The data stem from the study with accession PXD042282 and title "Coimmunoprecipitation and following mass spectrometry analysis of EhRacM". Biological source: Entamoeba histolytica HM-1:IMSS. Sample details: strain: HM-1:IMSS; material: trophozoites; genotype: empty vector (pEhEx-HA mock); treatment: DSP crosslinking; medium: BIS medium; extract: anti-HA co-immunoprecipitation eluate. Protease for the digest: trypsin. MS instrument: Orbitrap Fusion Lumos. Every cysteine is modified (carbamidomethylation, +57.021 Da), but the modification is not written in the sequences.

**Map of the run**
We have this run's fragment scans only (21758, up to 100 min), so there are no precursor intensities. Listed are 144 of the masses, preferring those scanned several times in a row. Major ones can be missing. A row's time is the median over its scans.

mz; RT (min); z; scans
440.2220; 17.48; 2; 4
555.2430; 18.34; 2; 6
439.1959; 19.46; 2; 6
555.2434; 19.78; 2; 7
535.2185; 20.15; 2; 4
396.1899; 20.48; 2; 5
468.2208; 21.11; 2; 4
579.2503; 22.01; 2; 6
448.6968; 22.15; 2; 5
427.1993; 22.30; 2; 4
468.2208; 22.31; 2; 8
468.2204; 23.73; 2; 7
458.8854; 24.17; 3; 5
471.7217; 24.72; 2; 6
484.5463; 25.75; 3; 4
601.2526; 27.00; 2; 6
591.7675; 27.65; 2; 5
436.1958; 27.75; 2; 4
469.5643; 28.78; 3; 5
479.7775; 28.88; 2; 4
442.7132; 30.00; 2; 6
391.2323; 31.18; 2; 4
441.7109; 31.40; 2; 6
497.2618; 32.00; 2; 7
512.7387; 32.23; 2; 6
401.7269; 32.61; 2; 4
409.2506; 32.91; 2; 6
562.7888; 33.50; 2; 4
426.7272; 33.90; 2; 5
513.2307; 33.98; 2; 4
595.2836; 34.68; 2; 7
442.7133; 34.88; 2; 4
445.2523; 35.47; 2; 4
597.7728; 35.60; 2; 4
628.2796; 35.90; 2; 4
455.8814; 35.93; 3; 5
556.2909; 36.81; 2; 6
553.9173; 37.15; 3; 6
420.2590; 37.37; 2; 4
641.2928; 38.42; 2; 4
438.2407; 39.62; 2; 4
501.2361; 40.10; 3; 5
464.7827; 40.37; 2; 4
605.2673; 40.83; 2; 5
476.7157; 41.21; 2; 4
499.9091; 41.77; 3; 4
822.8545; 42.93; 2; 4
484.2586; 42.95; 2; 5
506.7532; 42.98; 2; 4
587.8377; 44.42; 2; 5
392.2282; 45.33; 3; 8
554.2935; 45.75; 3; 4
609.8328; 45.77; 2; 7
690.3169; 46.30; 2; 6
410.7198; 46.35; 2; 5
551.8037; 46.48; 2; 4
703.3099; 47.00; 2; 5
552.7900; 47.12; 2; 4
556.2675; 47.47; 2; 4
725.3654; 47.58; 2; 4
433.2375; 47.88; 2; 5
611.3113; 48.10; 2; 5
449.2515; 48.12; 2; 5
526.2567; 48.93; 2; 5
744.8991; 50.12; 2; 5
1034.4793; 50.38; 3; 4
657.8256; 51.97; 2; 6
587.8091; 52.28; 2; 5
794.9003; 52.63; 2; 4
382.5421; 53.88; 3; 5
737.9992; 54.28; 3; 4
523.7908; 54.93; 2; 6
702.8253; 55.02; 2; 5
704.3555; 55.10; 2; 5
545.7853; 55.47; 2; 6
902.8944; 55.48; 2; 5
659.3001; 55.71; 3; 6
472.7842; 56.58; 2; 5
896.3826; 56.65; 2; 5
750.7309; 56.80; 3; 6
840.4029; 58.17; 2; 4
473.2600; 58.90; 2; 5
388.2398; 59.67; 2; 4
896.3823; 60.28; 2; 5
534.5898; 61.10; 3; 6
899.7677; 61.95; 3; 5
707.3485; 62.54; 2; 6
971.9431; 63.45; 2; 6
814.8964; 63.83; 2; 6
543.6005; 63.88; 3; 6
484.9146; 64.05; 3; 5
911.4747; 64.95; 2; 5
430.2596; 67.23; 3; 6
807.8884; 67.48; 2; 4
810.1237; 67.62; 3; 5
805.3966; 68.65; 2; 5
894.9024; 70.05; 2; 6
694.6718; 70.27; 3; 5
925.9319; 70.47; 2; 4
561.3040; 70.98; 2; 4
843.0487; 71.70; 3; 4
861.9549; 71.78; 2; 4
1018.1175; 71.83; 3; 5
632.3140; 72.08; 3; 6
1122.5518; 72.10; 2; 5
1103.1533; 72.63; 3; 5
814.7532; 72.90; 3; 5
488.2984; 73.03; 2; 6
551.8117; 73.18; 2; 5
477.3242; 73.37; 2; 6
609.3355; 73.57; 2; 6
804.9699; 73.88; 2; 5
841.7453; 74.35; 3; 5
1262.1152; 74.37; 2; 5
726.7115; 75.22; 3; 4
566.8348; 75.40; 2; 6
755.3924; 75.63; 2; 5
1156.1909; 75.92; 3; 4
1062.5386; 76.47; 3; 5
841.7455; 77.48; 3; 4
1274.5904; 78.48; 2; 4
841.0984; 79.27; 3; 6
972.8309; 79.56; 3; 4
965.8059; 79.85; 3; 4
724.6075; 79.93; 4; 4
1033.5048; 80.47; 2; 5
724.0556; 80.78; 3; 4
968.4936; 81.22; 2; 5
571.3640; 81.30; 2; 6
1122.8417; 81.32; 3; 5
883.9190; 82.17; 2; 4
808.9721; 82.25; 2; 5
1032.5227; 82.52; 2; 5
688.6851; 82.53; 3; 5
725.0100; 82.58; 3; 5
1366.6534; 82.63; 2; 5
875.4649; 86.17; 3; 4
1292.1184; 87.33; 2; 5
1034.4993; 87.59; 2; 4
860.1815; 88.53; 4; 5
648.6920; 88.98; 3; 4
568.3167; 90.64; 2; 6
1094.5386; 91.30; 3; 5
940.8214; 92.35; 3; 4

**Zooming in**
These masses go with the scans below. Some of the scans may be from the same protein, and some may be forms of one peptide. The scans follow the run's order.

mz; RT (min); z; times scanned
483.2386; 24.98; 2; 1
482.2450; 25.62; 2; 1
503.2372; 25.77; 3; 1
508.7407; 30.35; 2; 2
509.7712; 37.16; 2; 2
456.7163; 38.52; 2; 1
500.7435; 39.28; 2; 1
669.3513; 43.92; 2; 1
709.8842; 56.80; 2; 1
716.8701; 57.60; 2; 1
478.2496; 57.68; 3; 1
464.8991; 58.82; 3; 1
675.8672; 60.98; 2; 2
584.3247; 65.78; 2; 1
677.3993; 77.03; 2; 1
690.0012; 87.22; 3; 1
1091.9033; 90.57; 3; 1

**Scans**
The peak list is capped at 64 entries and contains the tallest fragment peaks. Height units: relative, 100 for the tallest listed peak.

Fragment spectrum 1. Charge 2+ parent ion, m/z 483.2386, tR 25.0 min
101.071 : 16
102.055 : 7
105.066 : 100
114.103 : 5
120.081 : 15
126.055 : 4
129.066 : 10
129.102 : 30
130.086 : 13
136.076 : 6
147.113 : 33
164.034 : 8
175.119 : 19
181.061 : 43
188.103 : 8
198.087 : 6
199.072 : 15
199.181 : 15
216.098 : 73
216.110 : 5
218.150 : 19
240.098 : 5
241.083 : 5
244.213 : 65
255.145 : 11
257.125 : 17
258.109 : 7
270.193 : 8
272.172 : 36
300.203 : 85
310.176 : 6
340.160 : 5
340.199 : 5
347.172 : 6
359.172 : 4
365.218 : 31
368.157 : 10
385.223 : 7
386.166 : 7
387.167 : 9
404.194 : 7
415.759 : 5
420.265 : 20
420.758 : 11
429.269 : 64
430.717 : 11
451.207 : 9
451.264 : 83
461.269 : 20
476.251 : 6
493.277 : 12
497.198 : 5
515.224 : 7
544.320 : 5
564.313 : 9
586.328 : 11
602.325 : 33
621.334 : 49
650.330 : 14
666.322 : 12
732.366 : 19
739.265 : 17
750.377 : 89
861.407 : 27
Peptide: SQEGAQFAK, 99%
Fragment matches:
* 147.113 = y1 +K
* 218.150 = y2 +A
* 365.218 = y3 +F
* 493.277 = y4 +Q
* 564.313 = y5 +A
* 621.334 = y6 +G
* 750.377 = y7 +E
* 216.098 = b2 +SQ
* 129.102 = y1-H2O
* 130.086 = y1-NH3
* 476.251 = y4-NH3
* 732.366 = y7-H2O
* 861.407 = y8-NH3
* 430.717 = y8-H2O(2+)
* 198.087 = b2-H2O
* 199.072 = b2-NH3
* 188.103 = a2
* 240.098 = internal-EGA-H2O
* 257.125 = internal-GAQ
* 258.109 = internal-EGA
* 347.172 = internal-AQF
* 386.166 = internal-QEGA
* 404.194 = internal-GAQF
* 101.071 = imm(Q)
* 102.055 = imm(E)
* 120.081 = imm(F)

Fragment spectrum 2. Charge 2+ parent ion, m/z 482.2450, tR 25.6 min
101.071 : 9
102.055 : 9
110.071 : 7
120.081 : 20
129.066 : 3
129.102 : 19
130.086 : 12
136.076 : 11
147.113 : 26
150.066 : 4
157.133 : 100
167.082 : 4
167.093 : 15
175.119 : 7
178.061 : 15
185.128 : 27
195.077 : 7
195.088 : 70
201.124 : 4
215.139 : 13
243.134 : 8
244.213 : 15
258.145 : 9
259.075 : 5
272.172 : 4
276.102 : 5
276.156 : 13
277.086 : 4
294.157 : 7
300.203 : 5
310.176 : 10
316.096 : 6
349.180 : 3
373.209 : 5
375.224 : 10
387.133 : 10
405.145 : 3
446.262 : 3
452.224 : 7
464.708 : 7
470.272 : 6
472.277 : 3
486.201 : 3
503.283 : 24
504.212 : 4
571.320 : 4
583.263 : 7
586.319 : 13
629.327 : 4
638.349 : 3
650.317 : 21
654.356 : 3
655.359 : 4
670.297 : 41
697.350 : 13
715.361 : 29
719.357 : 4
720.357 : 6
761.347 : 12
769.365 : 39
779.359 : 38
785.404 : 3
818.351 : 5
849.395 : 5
Peptide: ALEM[+15.9949]GAVEK, 99%
Fragment matches:
* 147.113 = y1 +K
* 276.156 = y2 +E
* 375.224 = y3 +V
* 446.262 = y4 +A
* 503.283 = y5 +G
* 650.317 = y6 +M[+15.9949]
* 779.359 = y7 +E
* 185.128 = b2 +AL
* 129.102 = y1-H2O
* 130.086 = y1-NH3
* 258.145 = y2-H2O
* 586.319 = y6-CH4SO
* 715.361 = y7-CH4SO
* 761.347 = y7-H2O
* 157.133 = a2
* 276.102 = internal-M[+15.9949]GA
* 405.145 = internal-EM[+15.9949]GA
* 102.055 = imm(E)
Likely co-fragmented peptide: GHVSMGYGR [z=2] - y1 175.119, b2 195.088, b3 294.157, y4 452.224, y5 583.263, y6 670.297, y7 769.365

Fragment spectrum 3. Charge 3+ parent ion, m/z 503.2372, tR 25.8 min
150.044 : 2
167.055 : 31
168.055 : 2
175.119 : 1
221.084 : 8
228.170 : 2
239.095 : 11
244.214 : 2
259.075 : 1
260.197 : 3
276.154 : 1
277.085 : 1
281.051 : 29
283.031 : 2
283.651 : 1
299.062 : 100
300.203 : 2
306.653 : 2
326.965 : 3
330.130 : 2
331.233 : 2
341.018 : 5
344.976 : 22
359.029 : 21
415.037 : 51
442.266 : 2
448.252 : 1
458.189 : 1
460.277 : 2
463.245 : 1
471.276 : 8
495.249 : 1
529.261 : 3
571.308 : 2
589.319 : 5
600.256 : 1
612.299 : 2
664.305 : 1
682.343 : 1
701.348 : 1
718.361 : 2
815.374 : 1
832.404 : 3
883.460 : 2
Peptide: VKGDEM[+15.9949]NEEEAIK, 90%
Fragment matches:
* 260.197 = y2 +IK
* 331.233 = y3 +A
* 460.277 = y4 +E
* 589.319 = y5 +E
* 718.361 = y6 +E
* 832.404 = y7 +N
* 228.170 = b2 +VK
* 529.261 = b5 +GDE
* 442.266 = y4-H2O
* 571.308 = y5-H2O
* 815.374 = y7-NH3
* 612.299 = b6-CH4SO

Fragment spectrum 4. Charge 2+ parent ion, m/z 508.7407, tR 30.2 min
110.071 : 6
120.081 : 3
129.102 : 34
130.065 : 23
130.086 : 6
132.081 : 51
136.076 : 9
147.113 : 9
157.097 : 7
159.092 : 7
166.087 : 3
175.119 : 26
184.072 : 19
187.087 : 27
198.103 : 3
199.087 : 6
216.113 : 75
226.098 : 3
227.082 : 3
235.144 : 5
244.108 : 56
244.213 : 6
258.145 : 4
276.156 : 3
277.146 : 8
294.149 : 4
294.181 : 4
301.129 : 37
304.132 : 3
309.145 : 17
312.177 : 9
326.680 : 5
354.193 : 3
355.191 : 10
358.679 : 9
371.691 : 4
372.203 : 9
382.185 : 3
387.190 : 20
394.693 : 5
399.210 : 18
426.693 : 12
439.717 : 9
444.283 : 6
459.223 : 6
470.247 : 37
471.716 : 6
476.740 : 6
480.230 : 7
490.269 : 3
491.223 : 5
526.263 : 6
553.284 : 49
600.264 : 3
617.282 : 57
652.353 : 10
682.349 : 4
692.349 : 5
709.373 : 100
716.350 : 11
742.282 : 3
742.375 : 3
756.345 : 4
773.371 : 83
Peptide: GWGVM[+15.9949]ASHR, 99%
Fragment matches:
* 175.119 = y1 +R
* 312.177 = y2 +H
* 399.210 = y3 +S
* 470.247 = y4 +A
* 617.282 = y5 +M[+15.9949]
* 309.145 = y5(2+)
* 716.350 = y6 +V
* 358.679 = y6(2+)
* 773.371 = y7 +G
* 387.190 = y7(2+)
* 480.230 = y8(2+) +W
* 244.108 = b2 +GW
* 301.129 = b3 +G
* 553.284 = y5-CH4SO
* 277.146 = y5-CH4SO(2+)
* 652.353 = y6-CH4SO
* 326.680 = y6-CH4SO(2+)
* 709.373 = y7-CH4SO
* 756.345 = y7-NH3
* 355.191 = y7-CH4SO(2+)
* 471.716 = y8-NH3(2+)
* 226.098 = b2-H2O
* 382.185 = b4-H2O
* 600.264 = b6-H2O
* 216.113 = a2
* 476.740 = precursor-CH4SO(2+)
* 129.102 = internal-GV-CO
* 157.097 = internal-GV
* 304.132 = internal-GVM[+15.9949]
* 110.071 = imm(H)
* 159.092 = imm(W)

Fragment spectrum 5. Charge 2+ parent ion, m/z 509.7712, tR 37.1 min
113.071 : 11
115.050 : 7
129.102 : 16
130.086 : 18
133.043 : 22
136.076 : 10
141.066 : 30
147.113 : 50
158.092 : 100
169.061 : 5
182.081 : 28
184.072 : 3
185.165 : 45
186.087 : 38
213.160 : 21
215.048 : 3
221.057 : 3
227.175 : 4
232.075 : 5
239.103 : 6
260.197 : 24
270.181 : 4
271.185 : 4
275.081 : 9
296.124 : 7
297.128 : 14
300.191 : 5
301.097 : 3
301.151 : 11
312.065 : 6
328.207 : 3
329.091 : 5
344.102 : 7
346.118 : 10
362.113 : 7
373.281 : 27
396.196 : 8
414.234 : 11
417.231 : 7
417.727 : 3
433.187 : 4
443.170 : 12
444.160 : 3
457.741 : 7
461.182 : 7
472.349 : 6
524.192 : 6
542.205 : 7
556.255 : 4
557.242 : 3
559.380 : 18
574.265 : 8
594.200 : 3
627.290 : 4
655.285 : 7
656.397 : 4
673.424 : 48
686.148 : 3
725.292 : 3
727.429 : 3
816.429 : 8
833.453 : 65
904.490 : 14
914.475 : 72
Peptide: NACNSVLIK, 99%
Fragment matches:
* 147.113 = y1 +K
* 260.197 = y2 +I
* 373.281 = y3 +L
* 472.349 = y4 +V
* 559.380 = y5 +S
* 673.424 = y6 +N
* 833.453 = y7 +C
* 417.231 = y7(2+)
* 904.490 = y8 +A
* 186.087 = b2 +NA
* 346.118 = b3 +C
* 129.102 = y1-H2O
* 130.086 = y1-NH3
* 656.397 = y6-NH3
* 328.207 = y6-H2O(2+)
* 816.429 = y7-NH3
* 169.061 = b2-NH3
* 329.091 = b3-NH3
* 158.092 = a2
* 185.165 = internal-VL-CO
* 213.160 = internal-VL
* 227.175 = internal-LI
* 232.075 = internal-AC
* 275.081 = internal-CN
* 300.191 = internal-SVL
* 301.151 = internal-NSV
* 344.102 = internal-CNS-H2O
* 362.113 = internal-CNS
* 414.234 = internal-NSVL
* 461.182 = internal-CNSV
* 133.043 = imm(C(cam))

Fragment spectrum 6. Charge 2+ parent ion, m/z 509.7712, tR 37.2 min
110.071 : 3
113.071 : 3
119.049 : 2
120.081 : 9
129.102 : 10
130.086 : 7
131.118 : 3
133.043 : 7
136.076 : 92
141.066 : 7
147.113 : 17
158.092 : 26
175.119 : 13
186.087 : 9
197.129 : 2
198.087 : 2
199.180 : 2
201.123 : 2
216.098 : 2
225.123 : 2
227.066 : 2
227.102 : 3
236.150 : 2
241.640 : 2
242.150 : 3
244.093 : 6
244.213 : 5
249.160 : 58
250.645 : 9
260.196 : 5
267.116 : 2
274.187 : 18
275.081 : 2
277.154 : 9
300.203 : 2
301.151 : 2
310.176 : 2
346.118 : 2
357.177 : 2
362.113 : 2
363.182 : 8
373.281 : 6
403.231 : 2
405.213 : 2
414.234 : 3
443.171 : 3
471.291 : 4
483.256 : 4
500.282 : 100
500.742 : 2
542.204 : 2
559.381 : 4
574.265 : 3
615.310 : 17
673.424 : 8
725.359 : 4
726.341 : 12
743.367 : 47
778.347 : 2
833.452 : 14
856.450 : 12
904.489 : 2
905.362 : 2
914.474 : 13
The same precursor as scan 5 and at about the same time. The peaks in common include that scan's b3, y1, y2, y3, y5, y6, y7 and y8.
Peptide: NACNSVLIK, 99%
Fragment matches:
* 147.113 = y1 +K
* 260.196 = y2 +I
* 373.281 = y3 +L
* 559.381 = y5 +SV
* 673.424 = y6 +N
* 833.452 = y7 +C
* 904.489 = y8 +A
* 186.087 = b2 +NA
* 346.118 = b3 +C
* 129.102 = y1-H2O
* 130.086 = y1-NH3
* 158.092 = a2
* 133.043 = imm(C(cam))

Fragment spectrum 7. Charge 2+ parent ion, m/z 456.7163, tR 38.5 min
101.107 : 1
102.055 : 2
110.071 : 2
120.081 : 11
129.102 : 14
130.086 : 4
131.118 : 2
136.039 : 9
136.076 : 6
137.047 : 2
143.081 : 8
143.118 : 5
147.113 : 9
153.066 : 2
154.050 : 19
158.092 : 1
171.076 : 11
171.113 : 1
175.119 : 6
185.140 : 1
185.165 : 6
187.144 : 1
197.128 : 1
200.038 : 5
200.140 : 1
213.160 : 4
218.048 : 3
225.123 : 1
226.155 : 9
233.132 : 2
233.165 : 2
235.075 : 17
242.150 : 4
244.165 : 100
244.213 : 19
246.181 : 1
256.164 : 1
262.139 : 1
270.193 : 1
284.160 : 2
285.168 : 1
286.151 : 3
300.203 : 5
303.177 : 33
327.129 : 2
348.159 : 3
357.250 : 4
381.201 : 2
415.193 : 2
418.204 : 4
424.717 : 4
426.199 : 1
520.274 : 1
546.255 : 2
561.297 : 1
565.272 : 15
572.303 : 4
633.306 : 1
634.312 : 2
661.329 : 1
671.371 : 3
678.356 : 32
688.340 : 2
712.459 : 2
Peptide: SM[+15.9949]LFDQR, 99%
Fragment matches:
* 175.119 = y1 +R
* 303.177 = y2 +Q
* 418.204 = y3 +D
* 565.272 = y4 +F
* 678.356 = y5 +L
* 235.075 = b2 +SM[+15.9949]
* 348.159 = b3 +L
* 158.092 = y1-NH3
* 285.168 = y2-H2O
* 286.151 = y2-NH3
* 661.329 = y5-NH3
* 171.076 = b2-CH4SO
* 284.160 = b3-CH4SO
* 546.255 = b5-CH4SO
* 424.717 = precursor-CH4SO(2+)
* 120.081 = imm(F)

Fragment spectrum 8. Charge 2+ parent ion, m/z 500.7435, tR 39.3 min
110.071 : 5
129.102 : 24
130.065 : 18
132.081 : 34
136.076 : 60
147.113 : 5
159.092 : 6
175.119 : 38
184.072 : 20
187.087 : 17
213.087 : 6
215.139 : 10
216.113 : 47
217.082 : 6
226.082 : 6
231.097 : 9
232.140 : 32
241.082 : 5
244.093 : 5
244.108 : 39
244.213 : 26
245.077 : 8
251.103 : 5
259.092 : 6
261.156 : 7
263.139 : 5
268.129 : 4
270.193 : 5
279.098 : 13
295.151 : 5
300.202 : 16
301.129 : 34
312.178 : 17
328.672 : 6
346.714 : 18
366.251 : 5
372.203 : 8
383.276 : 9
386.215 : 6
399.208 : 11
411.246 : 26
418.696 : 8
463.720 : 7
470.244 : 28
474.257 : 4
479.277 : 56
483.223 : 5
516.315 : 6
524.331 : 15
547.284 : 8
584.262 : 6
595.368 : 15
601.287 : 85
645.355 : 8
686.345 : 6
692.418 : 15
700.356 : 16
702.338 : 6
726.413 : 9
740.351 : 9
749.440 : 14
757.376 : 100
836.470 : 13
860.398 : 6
Against scan 4, the neutral mass is about 15.99 Da lighter. Recurring here: scan 4's b2, b3, y1, y2, y3 and y4. Shifted by that mass: that scan's y5 to 601.287, y6 to 700.356, y7 to 757.376.
Peptide: GWGVMASHR, 99%
Fragment matches:
* 175.119 = y1 +R
* 312.178 = y2 +H
* 399.208 = y3 +S
* 470.244 = y4 +A
* 601.287 = y5 +M
* 700.356 = y6 +V
* 757.376 = y7 +G
* 244.108 = b2 +GW
* 301.129 = b3 +G
* 295.151 = y2-NH3
* 740.351 = y7-NH3
* 463.720 = y8-NH3(2+)
* 584.262 = b6-H2O
* 216.113 = a2
* 110.071 = imm(H)
* 159.092 = imm(W)
Likely co-fragmented peptide: EEYDESGPAIVHR [z=3] - b2 259.092, y3 411.246, y4 524.331, y5 595.368, y6 692.418, y7 749.440, y8 836.470

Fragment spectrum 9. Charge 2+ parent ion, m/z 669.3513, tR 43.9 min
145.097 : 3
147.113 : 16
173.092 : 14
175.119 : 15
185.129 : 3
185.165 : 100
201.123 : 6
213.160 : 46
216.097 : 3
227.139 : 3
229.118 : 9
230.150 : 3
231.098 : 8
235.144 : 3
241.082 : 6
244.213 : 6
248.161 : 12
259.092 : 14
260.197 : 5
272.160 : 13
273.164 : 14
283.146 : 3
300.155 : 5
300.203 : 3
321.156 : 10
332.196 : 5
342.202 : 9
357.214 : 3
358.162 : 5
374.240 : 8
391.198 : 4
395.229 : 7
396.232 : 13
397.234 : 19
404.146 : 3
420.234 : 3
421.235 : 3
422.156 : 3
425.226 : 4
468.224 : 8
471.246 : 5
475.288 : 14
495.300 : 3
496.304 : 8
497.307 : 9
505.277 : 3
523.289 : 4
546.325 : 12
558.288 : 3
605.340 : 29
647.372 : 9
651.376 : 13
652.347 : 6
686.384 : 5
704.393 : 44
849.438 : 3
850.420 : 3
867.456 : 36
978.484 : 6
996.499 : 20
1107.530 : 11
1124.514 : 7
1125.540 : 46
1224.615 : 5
Peptide: LVEEYGTATNIK, 99%
Fragment matches:
* 147.113 = y1 +K
* 260.197 = y2 +I
* 374.240 = y3 +N
* 475.288 = y4 +T
* 546.325 = y5 +A
* 647.372 = y6 +T
* 704.393 = y7 +G
* 867.456 = y8 +Y
* 996.499 = y9 +E
* 1125.540 = y10 +E
* 1224.615 = y11 +V
* 213.160 = b2 +LV
* 342.202 = b3 +E
* 471.246 = b4 +E
* 357.214 = y3-NH3
* 686.384 = y7-H2O
* 849.438 = y8-H2O
* 425.226 = y8-H2O(2+)
* 978.484 = y9-H2O
* 1107.530 = y10-H2O
* 185.165 = a2
* 145.097 = internal-TA-CO
* 173.092 = internal-TA
* 201.123 = internal-VE-CO
* 216.097 = internal-TN
* 229.118 = internal-VE
* 231.098 = internal-EE-CO
* 241.082 = internal-EE-H2O
* 259.092 = internal-EE
* 358.162 = internal-VEE
* 404.146 = internal-EEY-H2O
* 422.156 = internal-EEY

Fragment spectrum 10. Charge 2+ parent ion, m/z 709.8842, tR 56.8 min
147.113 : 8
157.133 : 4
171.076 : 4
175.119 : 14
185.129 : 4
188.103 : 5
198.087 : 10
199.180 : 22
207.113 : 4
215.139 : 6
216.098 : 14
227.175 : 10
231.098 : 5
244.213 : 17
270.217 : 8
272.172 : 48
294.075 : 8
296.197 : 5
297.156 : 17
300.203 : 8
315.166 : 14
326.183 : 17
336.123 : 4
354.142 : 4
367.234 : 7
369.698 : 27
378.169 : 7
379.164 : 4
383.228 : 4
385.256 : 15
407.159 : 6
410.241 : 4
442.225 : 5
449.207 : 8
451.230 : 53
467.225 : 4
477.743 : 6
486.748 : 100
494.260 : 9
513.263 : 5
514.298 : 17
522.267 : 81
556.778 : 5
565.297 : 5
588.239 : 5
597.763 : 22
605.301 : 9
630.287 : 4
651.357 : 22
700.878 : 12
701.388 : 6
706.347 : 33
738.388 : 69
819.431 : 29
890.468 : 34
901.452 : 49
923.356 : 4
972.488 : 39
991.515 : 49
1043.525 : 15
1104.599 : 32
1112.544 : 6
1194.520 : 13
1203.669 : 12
Peptide: QSVLTAITSTQNR, 99%
Fragment matches:
* 175.119 = y1 +R
* 605.301 = y5
* 706.347 = y6 +T
* 819.431 = y7 +I
* 890.468 = y8 +A
* 991.515 = y9 +T
* 1104.599 = y10 +L
* 1203.669 = y11 +V
* 216.098 = b2 +QS
* 315.166 = b3 +V
* 198.087 = b2-H2O
* 297.156 = b3-H2O
* 410.241 = b4-H2O
* 188.103 = a2
* 700.878 = precursor-H2O(2+)

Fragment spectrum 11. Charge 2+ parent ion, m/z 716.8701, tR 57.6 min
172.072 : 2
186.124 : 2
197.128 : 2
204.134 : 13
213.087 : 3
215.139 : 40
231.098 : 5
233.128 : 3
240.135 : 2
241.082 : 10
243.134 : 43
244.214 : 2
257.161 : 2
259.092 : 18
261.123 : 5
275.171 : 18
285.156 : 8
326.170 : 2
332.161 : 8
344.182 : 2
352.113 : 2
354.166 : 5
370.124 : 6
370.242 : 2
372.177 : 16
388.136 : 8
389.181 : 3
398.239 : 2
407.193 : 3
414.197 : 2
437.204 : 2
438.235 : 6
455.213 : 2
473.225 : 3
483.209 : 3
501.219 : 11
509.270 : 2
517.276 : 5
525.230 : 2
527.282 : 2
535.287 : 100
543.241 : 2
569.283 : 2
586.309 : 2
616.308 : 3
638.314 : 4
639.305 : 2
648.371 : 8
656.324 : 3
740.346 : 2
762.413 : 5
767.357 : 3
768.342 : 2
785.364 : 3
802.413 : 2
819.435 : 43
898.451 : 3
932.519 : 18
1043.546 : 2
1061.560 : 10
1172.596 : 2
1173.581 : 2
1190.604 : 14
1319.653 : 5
Peptide: IEEELGNIPYAGK, 99%
Fragment matches:
* 204.134 = y2 +GK
* 275.171 = y3 +A
* 438.235 = y4 +Y
* 535.287 = y5 +P
* 648.371 = y6 +I
* 762.413 = y7 +N
* 819.435 = y8 +G
* 932.519 = y9 +L
* 1061.560 = y10 +E
* 1190.604 = y11 +E
* 1319.653 = y12 +E
* 243.134 = b2 +IE
* 372.177 = b3 +E
* 501.219 = b4 +E
* 785.364 = b7 +LGN
* 898.451 = b8 +I
* 186.124 = y2-H2O
* 257.161 = y3-H2O
* 802.413 = y8-NH3
* 1043.546 = y10-H2O
* 1172.596 = y11-H2O
* 1173.581 = y11-NH3
* 354.166 = b3-H2O
* 483.209 = b4-H2O
* 767.357 = b7-H2O
* 768.342 = b7-NH3
* 215.139 = a2
* 344.182 = a3
* 473.225 = a4
* 172.072 = internal-GN
* 231.098 = internal-EE-CO
* 233.128 = internal-PY-CO
* 241.082 = internal-EE-H2O
* 259.092 = internal-EE
* 261.123 = internal-PY
* 285.156 = internal-LGN
* 332.161 = internal-PYA
* 370.124 = internal-EEE-H2O
* 388.136 = internal-EEE
* 389.181 = internal-PYAG
* 398.239 = internal-LGNI
* 414.197 = internal-ELGN

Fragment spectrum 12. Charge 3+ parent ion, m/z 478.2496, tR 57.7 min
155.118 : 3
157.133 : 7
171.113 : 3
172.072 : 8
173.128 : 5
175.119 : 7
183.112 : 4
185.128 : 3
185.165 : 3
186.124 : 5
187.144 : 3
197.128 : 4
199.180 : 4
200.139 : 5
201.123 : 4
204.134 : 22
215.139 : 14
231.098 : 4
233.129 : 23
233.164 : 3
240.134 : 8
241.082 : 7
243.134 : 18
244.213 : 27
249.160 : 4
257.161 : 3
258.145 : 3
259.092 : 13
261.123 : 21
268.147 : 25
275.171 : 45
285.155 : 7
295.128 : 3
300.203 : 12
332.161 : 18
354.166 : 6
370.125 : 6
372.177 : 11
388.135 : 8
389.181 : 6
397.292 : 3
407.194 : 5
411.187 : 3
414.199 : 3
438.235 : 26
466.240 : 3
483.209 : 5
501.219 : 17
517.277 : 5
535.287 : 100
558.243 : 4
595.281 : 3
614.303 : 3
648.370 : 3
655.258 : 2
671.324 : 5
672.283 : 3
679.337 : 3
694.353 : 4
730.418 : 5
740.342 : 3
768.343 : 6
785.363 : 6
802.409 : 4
The same neutral mass as scan 11, in a different charge state and at about the same time. Shared peaks include scan 11's b3, b4, b7, y2, y3, y4, y5 and y6.
Peptide: IEEELGNIPYAGK, 99%
Fragment matches:
* 204.134 = y2 +GK
* 275.171 = y3 +A
* 438.235 = y4 +Y
* 535.287 = y5 +P
* 268.147 = y5(2+)
* 648.370 = y6 +I
* 243.134 = b2 +IE
* 372.177 = b3 +E
* 501.219 = b4 +E
* 614.303 = b5 +L
* 671.324 = b6 +G
* 785.363 = b7 +N
* 186.124 = y2-H2O
* 257.161 = y3-H2O
* 258.145 = y3-NH3
* 802.409 = y8-NH3
* 354.166 = b3-H2O
* 483.209 = b4-H2O
* 768.343 = b7-NH3
* 215.139 = a2
* 171.113 = internal-LG
* 172.072 = internal-GN
* 231.098 = internal-EE-CO
* 233.129 = internal-PY-CO
* 241.082 = internal-EE-H2O
* 259.092 = internal-EE
* 261.123 = internal-PY
* 285.155 = internal-LGN
* 332.161 = internal-PYA
* 370.125 = internal-EEE-H2O
* 388.135 = internal-EEE
* 389.181 = internal-PYAG
* 414.199 = internal-ELGN

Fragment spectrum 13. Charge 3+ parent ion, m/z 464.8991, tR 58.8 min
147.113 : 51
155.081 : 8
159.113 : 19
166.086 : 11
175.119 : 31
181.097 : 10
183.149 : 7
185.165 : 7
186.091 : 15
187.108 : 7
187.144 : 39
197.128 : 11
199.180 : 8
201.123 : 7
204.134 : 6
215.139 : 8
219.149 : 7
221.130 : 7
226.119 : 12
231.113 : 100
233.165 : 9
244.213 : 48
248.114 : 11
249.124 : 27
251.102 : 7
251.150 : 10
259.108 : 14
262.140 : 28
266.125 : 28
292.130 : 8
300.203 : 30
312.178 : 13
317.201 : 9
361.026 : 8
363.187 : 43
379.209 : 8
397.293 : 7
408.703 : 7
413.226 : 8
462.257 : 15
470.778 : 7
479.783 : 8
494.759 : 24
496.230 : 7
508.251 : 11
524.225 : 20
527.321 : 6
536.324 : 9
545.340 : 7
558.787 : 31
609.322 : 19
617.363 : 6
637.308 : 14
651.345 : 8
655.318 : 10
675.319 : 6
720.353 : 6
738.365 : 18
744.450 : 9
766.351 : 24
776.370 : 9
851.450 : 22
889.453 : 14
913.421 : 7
Peptide: EFGAHLEFVTDK, 99%
Fragment matches:
* 147.113 = y1 +K
* 262.140 = y2 +D
* 363.187 = y3 +T
* 462.257 = y4 +V
* 609.322 = y5 +F
* 738.365 = y6 +E
* 851.450 = y7 +L
* 494.759 = y8(2+) +H
* 558.787 = y10(2+) +GA
* 655.318 = b6
* 720.353 = y6-H2O
* 259.108 = b2-H2O
* 524.225 = b5-H2O
* 637.308 = b6-H2O
* 766.351 = b7-H2O
* 913.421 = b8-H2O
* 249.124 = a2
* 266.125 = internal-GAH
* 379.209 = internal-GAHL
Likely co-fragmented peptide: TIYQLTFDTHR [z=3] - y1 175.119, b2 215.139, y2 312.178, y3 413.226, y5 675.319, y6 776.370, y7 889.453

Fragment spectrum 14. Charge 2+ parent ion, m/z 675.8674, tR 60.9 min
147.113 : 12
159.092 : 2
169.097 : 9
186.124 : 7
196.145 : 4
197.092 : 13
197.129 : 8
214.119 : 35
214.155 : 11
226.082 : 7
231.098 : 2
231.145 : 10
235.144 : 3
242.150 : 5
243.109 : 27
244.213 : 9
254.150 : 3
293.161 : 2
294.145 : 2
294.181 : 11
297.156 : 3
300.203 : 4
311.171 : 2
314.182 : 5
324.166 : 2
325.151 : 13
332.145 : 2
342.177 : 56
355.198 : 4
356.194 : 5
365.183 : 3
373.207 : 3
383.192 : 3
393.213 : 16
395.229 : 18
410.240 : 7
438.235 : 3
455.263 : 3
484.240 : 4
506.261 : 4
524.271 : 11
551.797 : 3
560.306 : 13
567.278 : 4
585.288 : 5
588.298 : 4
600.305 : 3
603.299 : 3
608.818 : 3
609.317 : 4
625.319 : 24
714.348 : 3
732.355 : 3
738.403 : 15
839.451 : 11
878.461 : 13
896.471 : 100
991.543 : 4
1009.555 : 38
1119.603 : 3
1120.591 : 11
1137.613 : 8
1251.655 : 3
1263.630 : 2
Peptide: VNQIGTLTETFK, 99%
Fragment matches:
* 147.113 = y1 +K
* 294.181 = y2 +F
* 395.229 = y3 +T
* 524.271 = y4 +E
* 625.319 = y5 +T
* 738.403 = y6 +L
* 839.451 = y7 +T
* 896.471 = y8 +G
* 1009.555 = y9 +I
* 1137.613 = y10 +Q
* 1251.655 = y11 +N
* 214.119 = b2 +VN
* 342.177 = b3 +Q
* 455.263 = b4 +I
* 506.261 = y4-H2O
* 878.461 = y8-H2O
* 991.543 = y9-H2O
* 1119.603 = y10-H2O
* 1120.591 = y10-NH3
* 560.306 = y10-H2O(2+)
* 197.092 = b2-NH3
* 324.166 = b3-H2O
* 325.151 = b3-NH3
* 438.235 = b4-NH3
* 186.124 = a2
* 314.182 = a3
* 214.155 = internal-QI-CO
* 231.098 = internal-TE
* 242.150 = internal-QI
* 243.109 = internal-NQ
* 332.145 = internal-TET
* 356.194 = internal-NQI
* 373.207 = internal-GTLT

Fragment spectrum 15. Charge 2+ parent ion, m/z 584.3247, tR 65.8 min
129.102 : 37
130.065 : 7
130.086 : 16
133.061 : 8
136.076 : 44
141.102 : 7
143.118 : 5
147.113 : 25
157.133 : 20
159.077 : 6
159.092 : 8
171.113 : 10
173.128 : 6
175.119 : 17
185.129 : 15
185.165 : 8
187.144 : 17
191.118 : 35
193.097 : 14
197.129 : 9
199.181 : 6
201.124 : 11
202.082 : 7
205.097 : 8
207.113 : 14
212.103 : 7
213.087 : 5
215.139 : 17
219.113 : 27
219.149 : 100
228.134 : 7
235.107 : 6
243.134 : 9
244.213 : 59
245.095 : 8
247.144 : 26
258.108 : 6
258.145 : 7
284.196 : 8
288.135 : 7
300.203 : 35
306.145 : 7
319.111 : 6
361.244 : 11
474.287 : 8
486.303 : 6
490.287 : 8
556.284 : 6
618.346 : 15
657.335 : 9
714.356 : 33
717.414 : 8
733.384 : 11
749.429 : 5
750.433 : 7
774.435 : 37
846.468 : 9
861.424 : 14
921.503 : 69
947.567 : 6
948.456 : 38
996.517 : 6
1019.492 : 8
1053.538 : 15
Peptide: FVFGVQETLK, 99%
Fragment matches:
* 147.113 = y1 +K
* 361.244 = y3 +TL
* 490.287 = y4 +E
* 618.346 = y5 +Q
* 717.414 = y6 +V
* 774.435 = y7 +G
* 921.503 = y8 +F
* 247.144 = b2 +FV
* 129.102 = y1-H2O
* 130.086 = y1-NH3
* 219.149 = a2
Likely co-fragmented peptide: FASFGTAFYR [z=2] - y1 175.119, b2 219.113, b3 306.145, y4 556.284, y5 657.335, y6 714.356, y7 861.424, y8 948.456, y9 1019.492

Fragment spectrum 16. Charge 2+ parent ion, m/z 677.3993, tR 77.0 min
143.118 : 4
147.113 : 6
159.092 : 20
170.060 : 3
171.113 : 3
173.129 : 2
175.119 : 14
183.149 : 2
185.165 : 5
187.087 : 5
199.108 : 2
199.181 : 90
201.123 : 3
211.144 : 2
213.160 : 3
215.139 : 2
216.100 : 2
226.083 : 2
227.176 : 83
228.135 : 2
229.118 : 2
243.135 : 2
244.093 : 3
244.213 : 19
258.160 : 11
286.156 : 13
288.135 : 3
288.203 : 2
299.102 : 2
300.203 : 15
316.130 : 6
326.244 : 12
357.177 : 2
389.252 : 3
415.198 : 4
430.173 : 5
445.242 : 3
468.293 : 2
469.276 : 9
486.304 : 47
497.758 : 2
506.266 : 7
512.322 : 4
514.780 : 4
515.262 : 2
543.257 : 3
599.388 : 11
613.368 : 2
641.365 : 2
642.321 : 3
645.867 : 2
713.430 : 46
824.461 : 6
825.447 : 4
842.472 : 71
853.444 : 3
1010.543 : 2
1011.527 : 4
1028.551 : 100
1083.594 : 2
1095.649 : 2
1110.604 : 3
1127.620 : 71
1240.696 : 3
Peptide: LIVWENLPTIR, 99%
Fragment matches:
* 175.119 = y1 +R
* 288.203 = y2 +I
* 389.252 = y3 +T
* 486.304 = y4 +P
* 599.388 = y5 +L
* 713.430 = y6 +N
* 842.472 = y7 +E
* 1028.551 = y8 +W
* 514.780 = y8(2+)
* 1127.620 = y9 +V
* 1240.696 = y10 +I
* 227.176 = b2 +LI
* 326.244 = b3 +V
* 512.322 = b4 +W
* 641.365 = b5 +E
* 468.293 = y4-H2O
* 469.276 = y4-NH3
* 824.461 = y7-H2O
* 825.447 = y7-NH3
* 1010.543 = y8-H2O
* 1011.527 = y8-NH3
* 506.266 = y8-NH3(2+)
* 1110.604 = y9-NH3
* 199.181 = a2
* 613.368 = a5
* 171.113 = internal-PT-CO
* 183.149 = internal-LP-CO
* 185.165 = internal-IV-CO
* 199.108 = internal-PT
* 211.144 = internal-LP
* 213.160 = internal-IV
* 215.139 = internal-TI
* 226.083 = internal-EN-H2O
* 228.135 = internal-NL
* 244.093 = internal-EN
* 258.160 = internal-VW-CO
* 286.156 = internal-VW
* 288.135 = internal-WE-CO
* 316.130 = internal-WE
* 357.177 = internal-ENL
* 415.198 = internal-VWE
* 430.173 = internal-WEN
* 543.257 = internal-WENL
* 159.092 = imm(W)

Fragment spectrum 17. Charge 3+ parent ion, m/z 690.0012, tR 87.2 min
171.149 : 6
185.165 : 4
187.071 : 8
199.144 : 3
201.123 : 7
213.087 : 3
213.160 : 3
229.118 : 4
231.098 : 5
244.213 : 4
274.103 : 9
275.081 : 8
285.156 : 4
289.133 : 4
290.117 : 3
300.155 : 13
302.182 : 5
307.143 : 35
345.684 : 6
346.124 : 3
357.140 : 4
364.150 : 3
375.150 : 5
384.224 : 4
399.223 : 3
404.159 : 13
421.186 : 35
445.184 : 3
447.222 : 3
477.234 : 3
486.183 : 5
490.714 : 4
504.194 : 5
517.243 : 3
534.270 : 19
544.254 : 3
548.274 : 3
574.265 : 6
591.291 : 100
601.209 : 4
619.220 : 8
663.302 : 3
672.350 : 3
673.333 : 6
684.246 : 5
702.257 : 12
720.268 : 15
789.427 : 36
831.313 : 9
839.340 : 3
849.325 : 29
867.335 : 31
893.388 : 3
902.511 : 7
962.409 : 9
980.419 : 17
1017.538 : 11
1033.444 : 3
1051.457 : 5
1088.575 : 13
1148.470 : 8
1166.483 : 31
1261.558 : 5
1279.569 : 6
Peptide: SGETEDTFIADLVVGLNCK, 99%
Fragment matches:
* 307.143 = y2 +CK
* 421.186 = y3 +N
* 534.270 = y4 +L
* 591.291 = y5 +G
* 345.684 = y6(2+) +V
* 789.427 = y7 +V
* 902.511 = y8 +L
* 1017.538 = y9 +D
* 1088.575 = y10 +A
* 274.103 = b3 +SGE
* 375.150 = b4 +T
* 504.194 = b5 +E
* 619.220 = b6 +D
* 720.268 = b7 +T
* 867.335 = b8 +F
* 980.419 = b9 +I
* 1051.457 = b10 +A
* 1166.483 = b11 +D
* 1279.569 = b12 +L
* 289.133 = y2-H2O
* 290.117 = y2-NH3
* 404.159 = y3-NH3
* 517.243 = y4-NH3
* 574.265 = y5-NH3
* 673.333 = y6-NH3
* 357.140 = b4-H2O
* 486.183 = b5-H2O
* 601.209 = b6-H2O
* 702.257 = b7-H2O
* 849.325 = b8-H2O
* 962.409 = b9-H2O
* 1033.444 = b10-H2O
* 1148.470 = b11-H2O
* 1261.558 = b12-H2O
* 839.340 = a8
* 171.149 = internal-VV-CO
* 185.165 = internal-LV-CO
* 187.071 = internal-GE
* 199.144 = internal-VV
* 201.123 = internal-DL-CO
* 213.087 = internal-ET-H2O
* 213.160 = internal-LV
* 229.118 = internal-DL
* 231.098 = internal-ET
* 275.081 = internal-NC
* 285.156 = internal-GLN
* 300.155 = internal-IAD
* 346.124 = internal-TED
* 364.150 = internal-DTF
* 384.224 = internal-VGLN
* 399.223 = internal-ADLV
* 445.184 = internal-GLNC
* 447.222 = internal-FIAD
* 477.234 = internal-DTFI

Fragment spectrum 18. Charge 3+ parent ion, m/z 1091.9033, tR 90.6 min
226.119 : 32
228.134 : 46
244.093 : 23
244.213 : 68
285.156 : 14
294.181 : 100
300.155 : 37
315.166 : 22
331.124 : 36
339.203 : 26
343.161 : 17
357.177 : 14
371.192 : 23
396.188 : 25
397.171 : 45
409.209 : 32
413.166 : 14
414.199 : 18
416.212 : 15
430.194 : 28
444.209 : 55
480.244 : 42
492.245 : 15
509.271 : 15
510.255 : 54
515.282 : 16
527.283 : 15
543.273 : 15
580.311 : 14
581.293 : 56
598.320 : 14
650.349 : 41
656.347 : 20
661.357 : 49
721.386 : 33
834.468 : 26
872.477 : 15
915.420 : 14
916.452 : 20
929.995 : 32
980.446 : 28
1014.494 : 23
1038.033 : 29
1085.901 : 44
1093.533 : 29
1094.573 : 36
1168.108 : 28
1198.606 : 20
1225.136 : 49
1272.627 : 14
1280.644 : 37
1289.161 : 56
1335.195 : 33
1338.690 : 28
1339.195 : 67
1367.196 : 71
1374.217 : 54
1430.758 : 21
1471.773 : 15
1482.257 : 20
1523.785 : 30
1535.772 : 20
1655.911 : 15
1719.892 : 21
Peptide: QVGELAVQNFITDDRPNVCGLILAGIADFK, 99%
Fragment matches:
* 294.181 = y2 +FK
* 409.209 = y3 +D
* 480.244 = y4 +A
* 650.349 = y6 +GI
* 721.386 = y7 +A
* 834.468 = y8 +L
* 872.477 = y16(2+)
* 929.995 = y17(2+) +D
* 1038.033 = y19(2+) +TD
* 1094.573 = y20(2+) +I
* 1168.108 = y21(2+) +F
* 1225.136 = y22(2+) +N
* 1289.161 = y23(2+) +Q
* 1338.690 = y24(2+) +V
* 1374.217 = y25(2+) +A
* 1430.758 = y26(2+) +L
* 1523.785 = y28(2+) +GE
* 228.134 = b2 +QV
* 285.156 = b3 +G
* 414.199 = b4 +E
* 527.283 = b5 +L
* 598.320 = b6 +A
* 1280.644 = y23-NH3(2+)
* 396.188 = b4-H2O
* 397.171 = b4-NH3
* 509.271 = b5-H2O
* 510.255 = b5-NH3
* 580.311 = b6-H2O
* 581.293 = b6-NH3
* 1482.257 = b28-NH3(2+)
* 1085.901 = precursor-H2O(3+)
* 300.155 = internal-GEL
* 357.177 = internal-GIAD
* 371.192 = internal-GELA
* 1339.195 = y24(2+) M+1

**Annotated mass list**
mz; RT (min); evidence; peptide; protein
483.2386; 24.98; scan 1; SQEGAQFAK; Eukaryotic peptide chain release factor subunit 1, putative (C4LSV8)
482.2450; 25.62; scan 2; ALEM[+15.9949]GAVEK; Eukaryotic peptide chain release factor subunit 1, putative (C4LSV8)
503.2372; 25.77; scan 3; VKGDEM[+15.9949]NEEEAIK; Eukaryotic peptide chain release factor subunit 1, putative (C4LSV8)
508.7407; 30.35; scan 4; GWGVM[+15.9949]ASHR; ENO
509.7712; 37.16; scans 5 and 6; NACNSVLIK; ENO
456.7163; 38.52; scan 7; SM[+15.9949]LFDQR; Eukaryotic peptide chain release factor subunit 1, putative (C4LSV8)
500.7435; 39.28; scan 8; GWGVMASHR; ENO
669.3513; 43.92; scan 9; LVEEYGTATNIK; Eukaryotic peptide chain release factor subunit 1, putative (C4LSV8)
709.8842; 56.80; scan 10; QSVLTAITSTQNR; Eukaryotic peptide chain release factor subunit 1, putative (C4LSV8)
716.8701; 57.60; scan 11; IEEELGNIPYAGK; ENO
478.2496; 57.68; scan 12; IEEELGNIPYAGK; ENO
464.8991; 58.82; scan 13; EFGAHLEFVTDK; Eukaryotic peptide chain release factor subunit 1, putative (C4LSV8)
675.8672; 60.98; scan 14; VNQIGTLTETFK; ENO
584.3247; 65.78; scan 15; FVFGVQETLK; Eukaryotic peptide chain release factor subunit 1, putative (C4LSV8)
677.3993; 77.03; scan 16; LIVWENLPTIR; Eukaryotic peptide chain release factor subunit 1, putative (C4LSV8)
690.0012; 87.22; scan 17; SGETEDTFIADLVVGLNCK; ENO
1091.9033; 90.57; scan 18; QVGELAVQNFITDDRPNVCGLILAGIADFK; Eukaryotic peptide chain release factor subunit 1, putative (C4LSV8)

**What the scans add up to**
- Scans 1, 2, 3, 7, 9, 10, 13, 15, 16 and 18: 10 peptides of Eukaryotic peptide chain release factor subunit 1, putative (EHI_152750, C4LSV8). These scans cover residues 10-22, 61-72, 78-90, 212-241, 247-253, 309-338 and 393-413 of its 468 residues.
- Scans 4, 5, 6, 8, 11, 12, 14 and 17: 5 peptides of Enolase 1 (ENO, P51555). These scans cover residues 339-359, 368-395 and 417-429 of its 436 residues.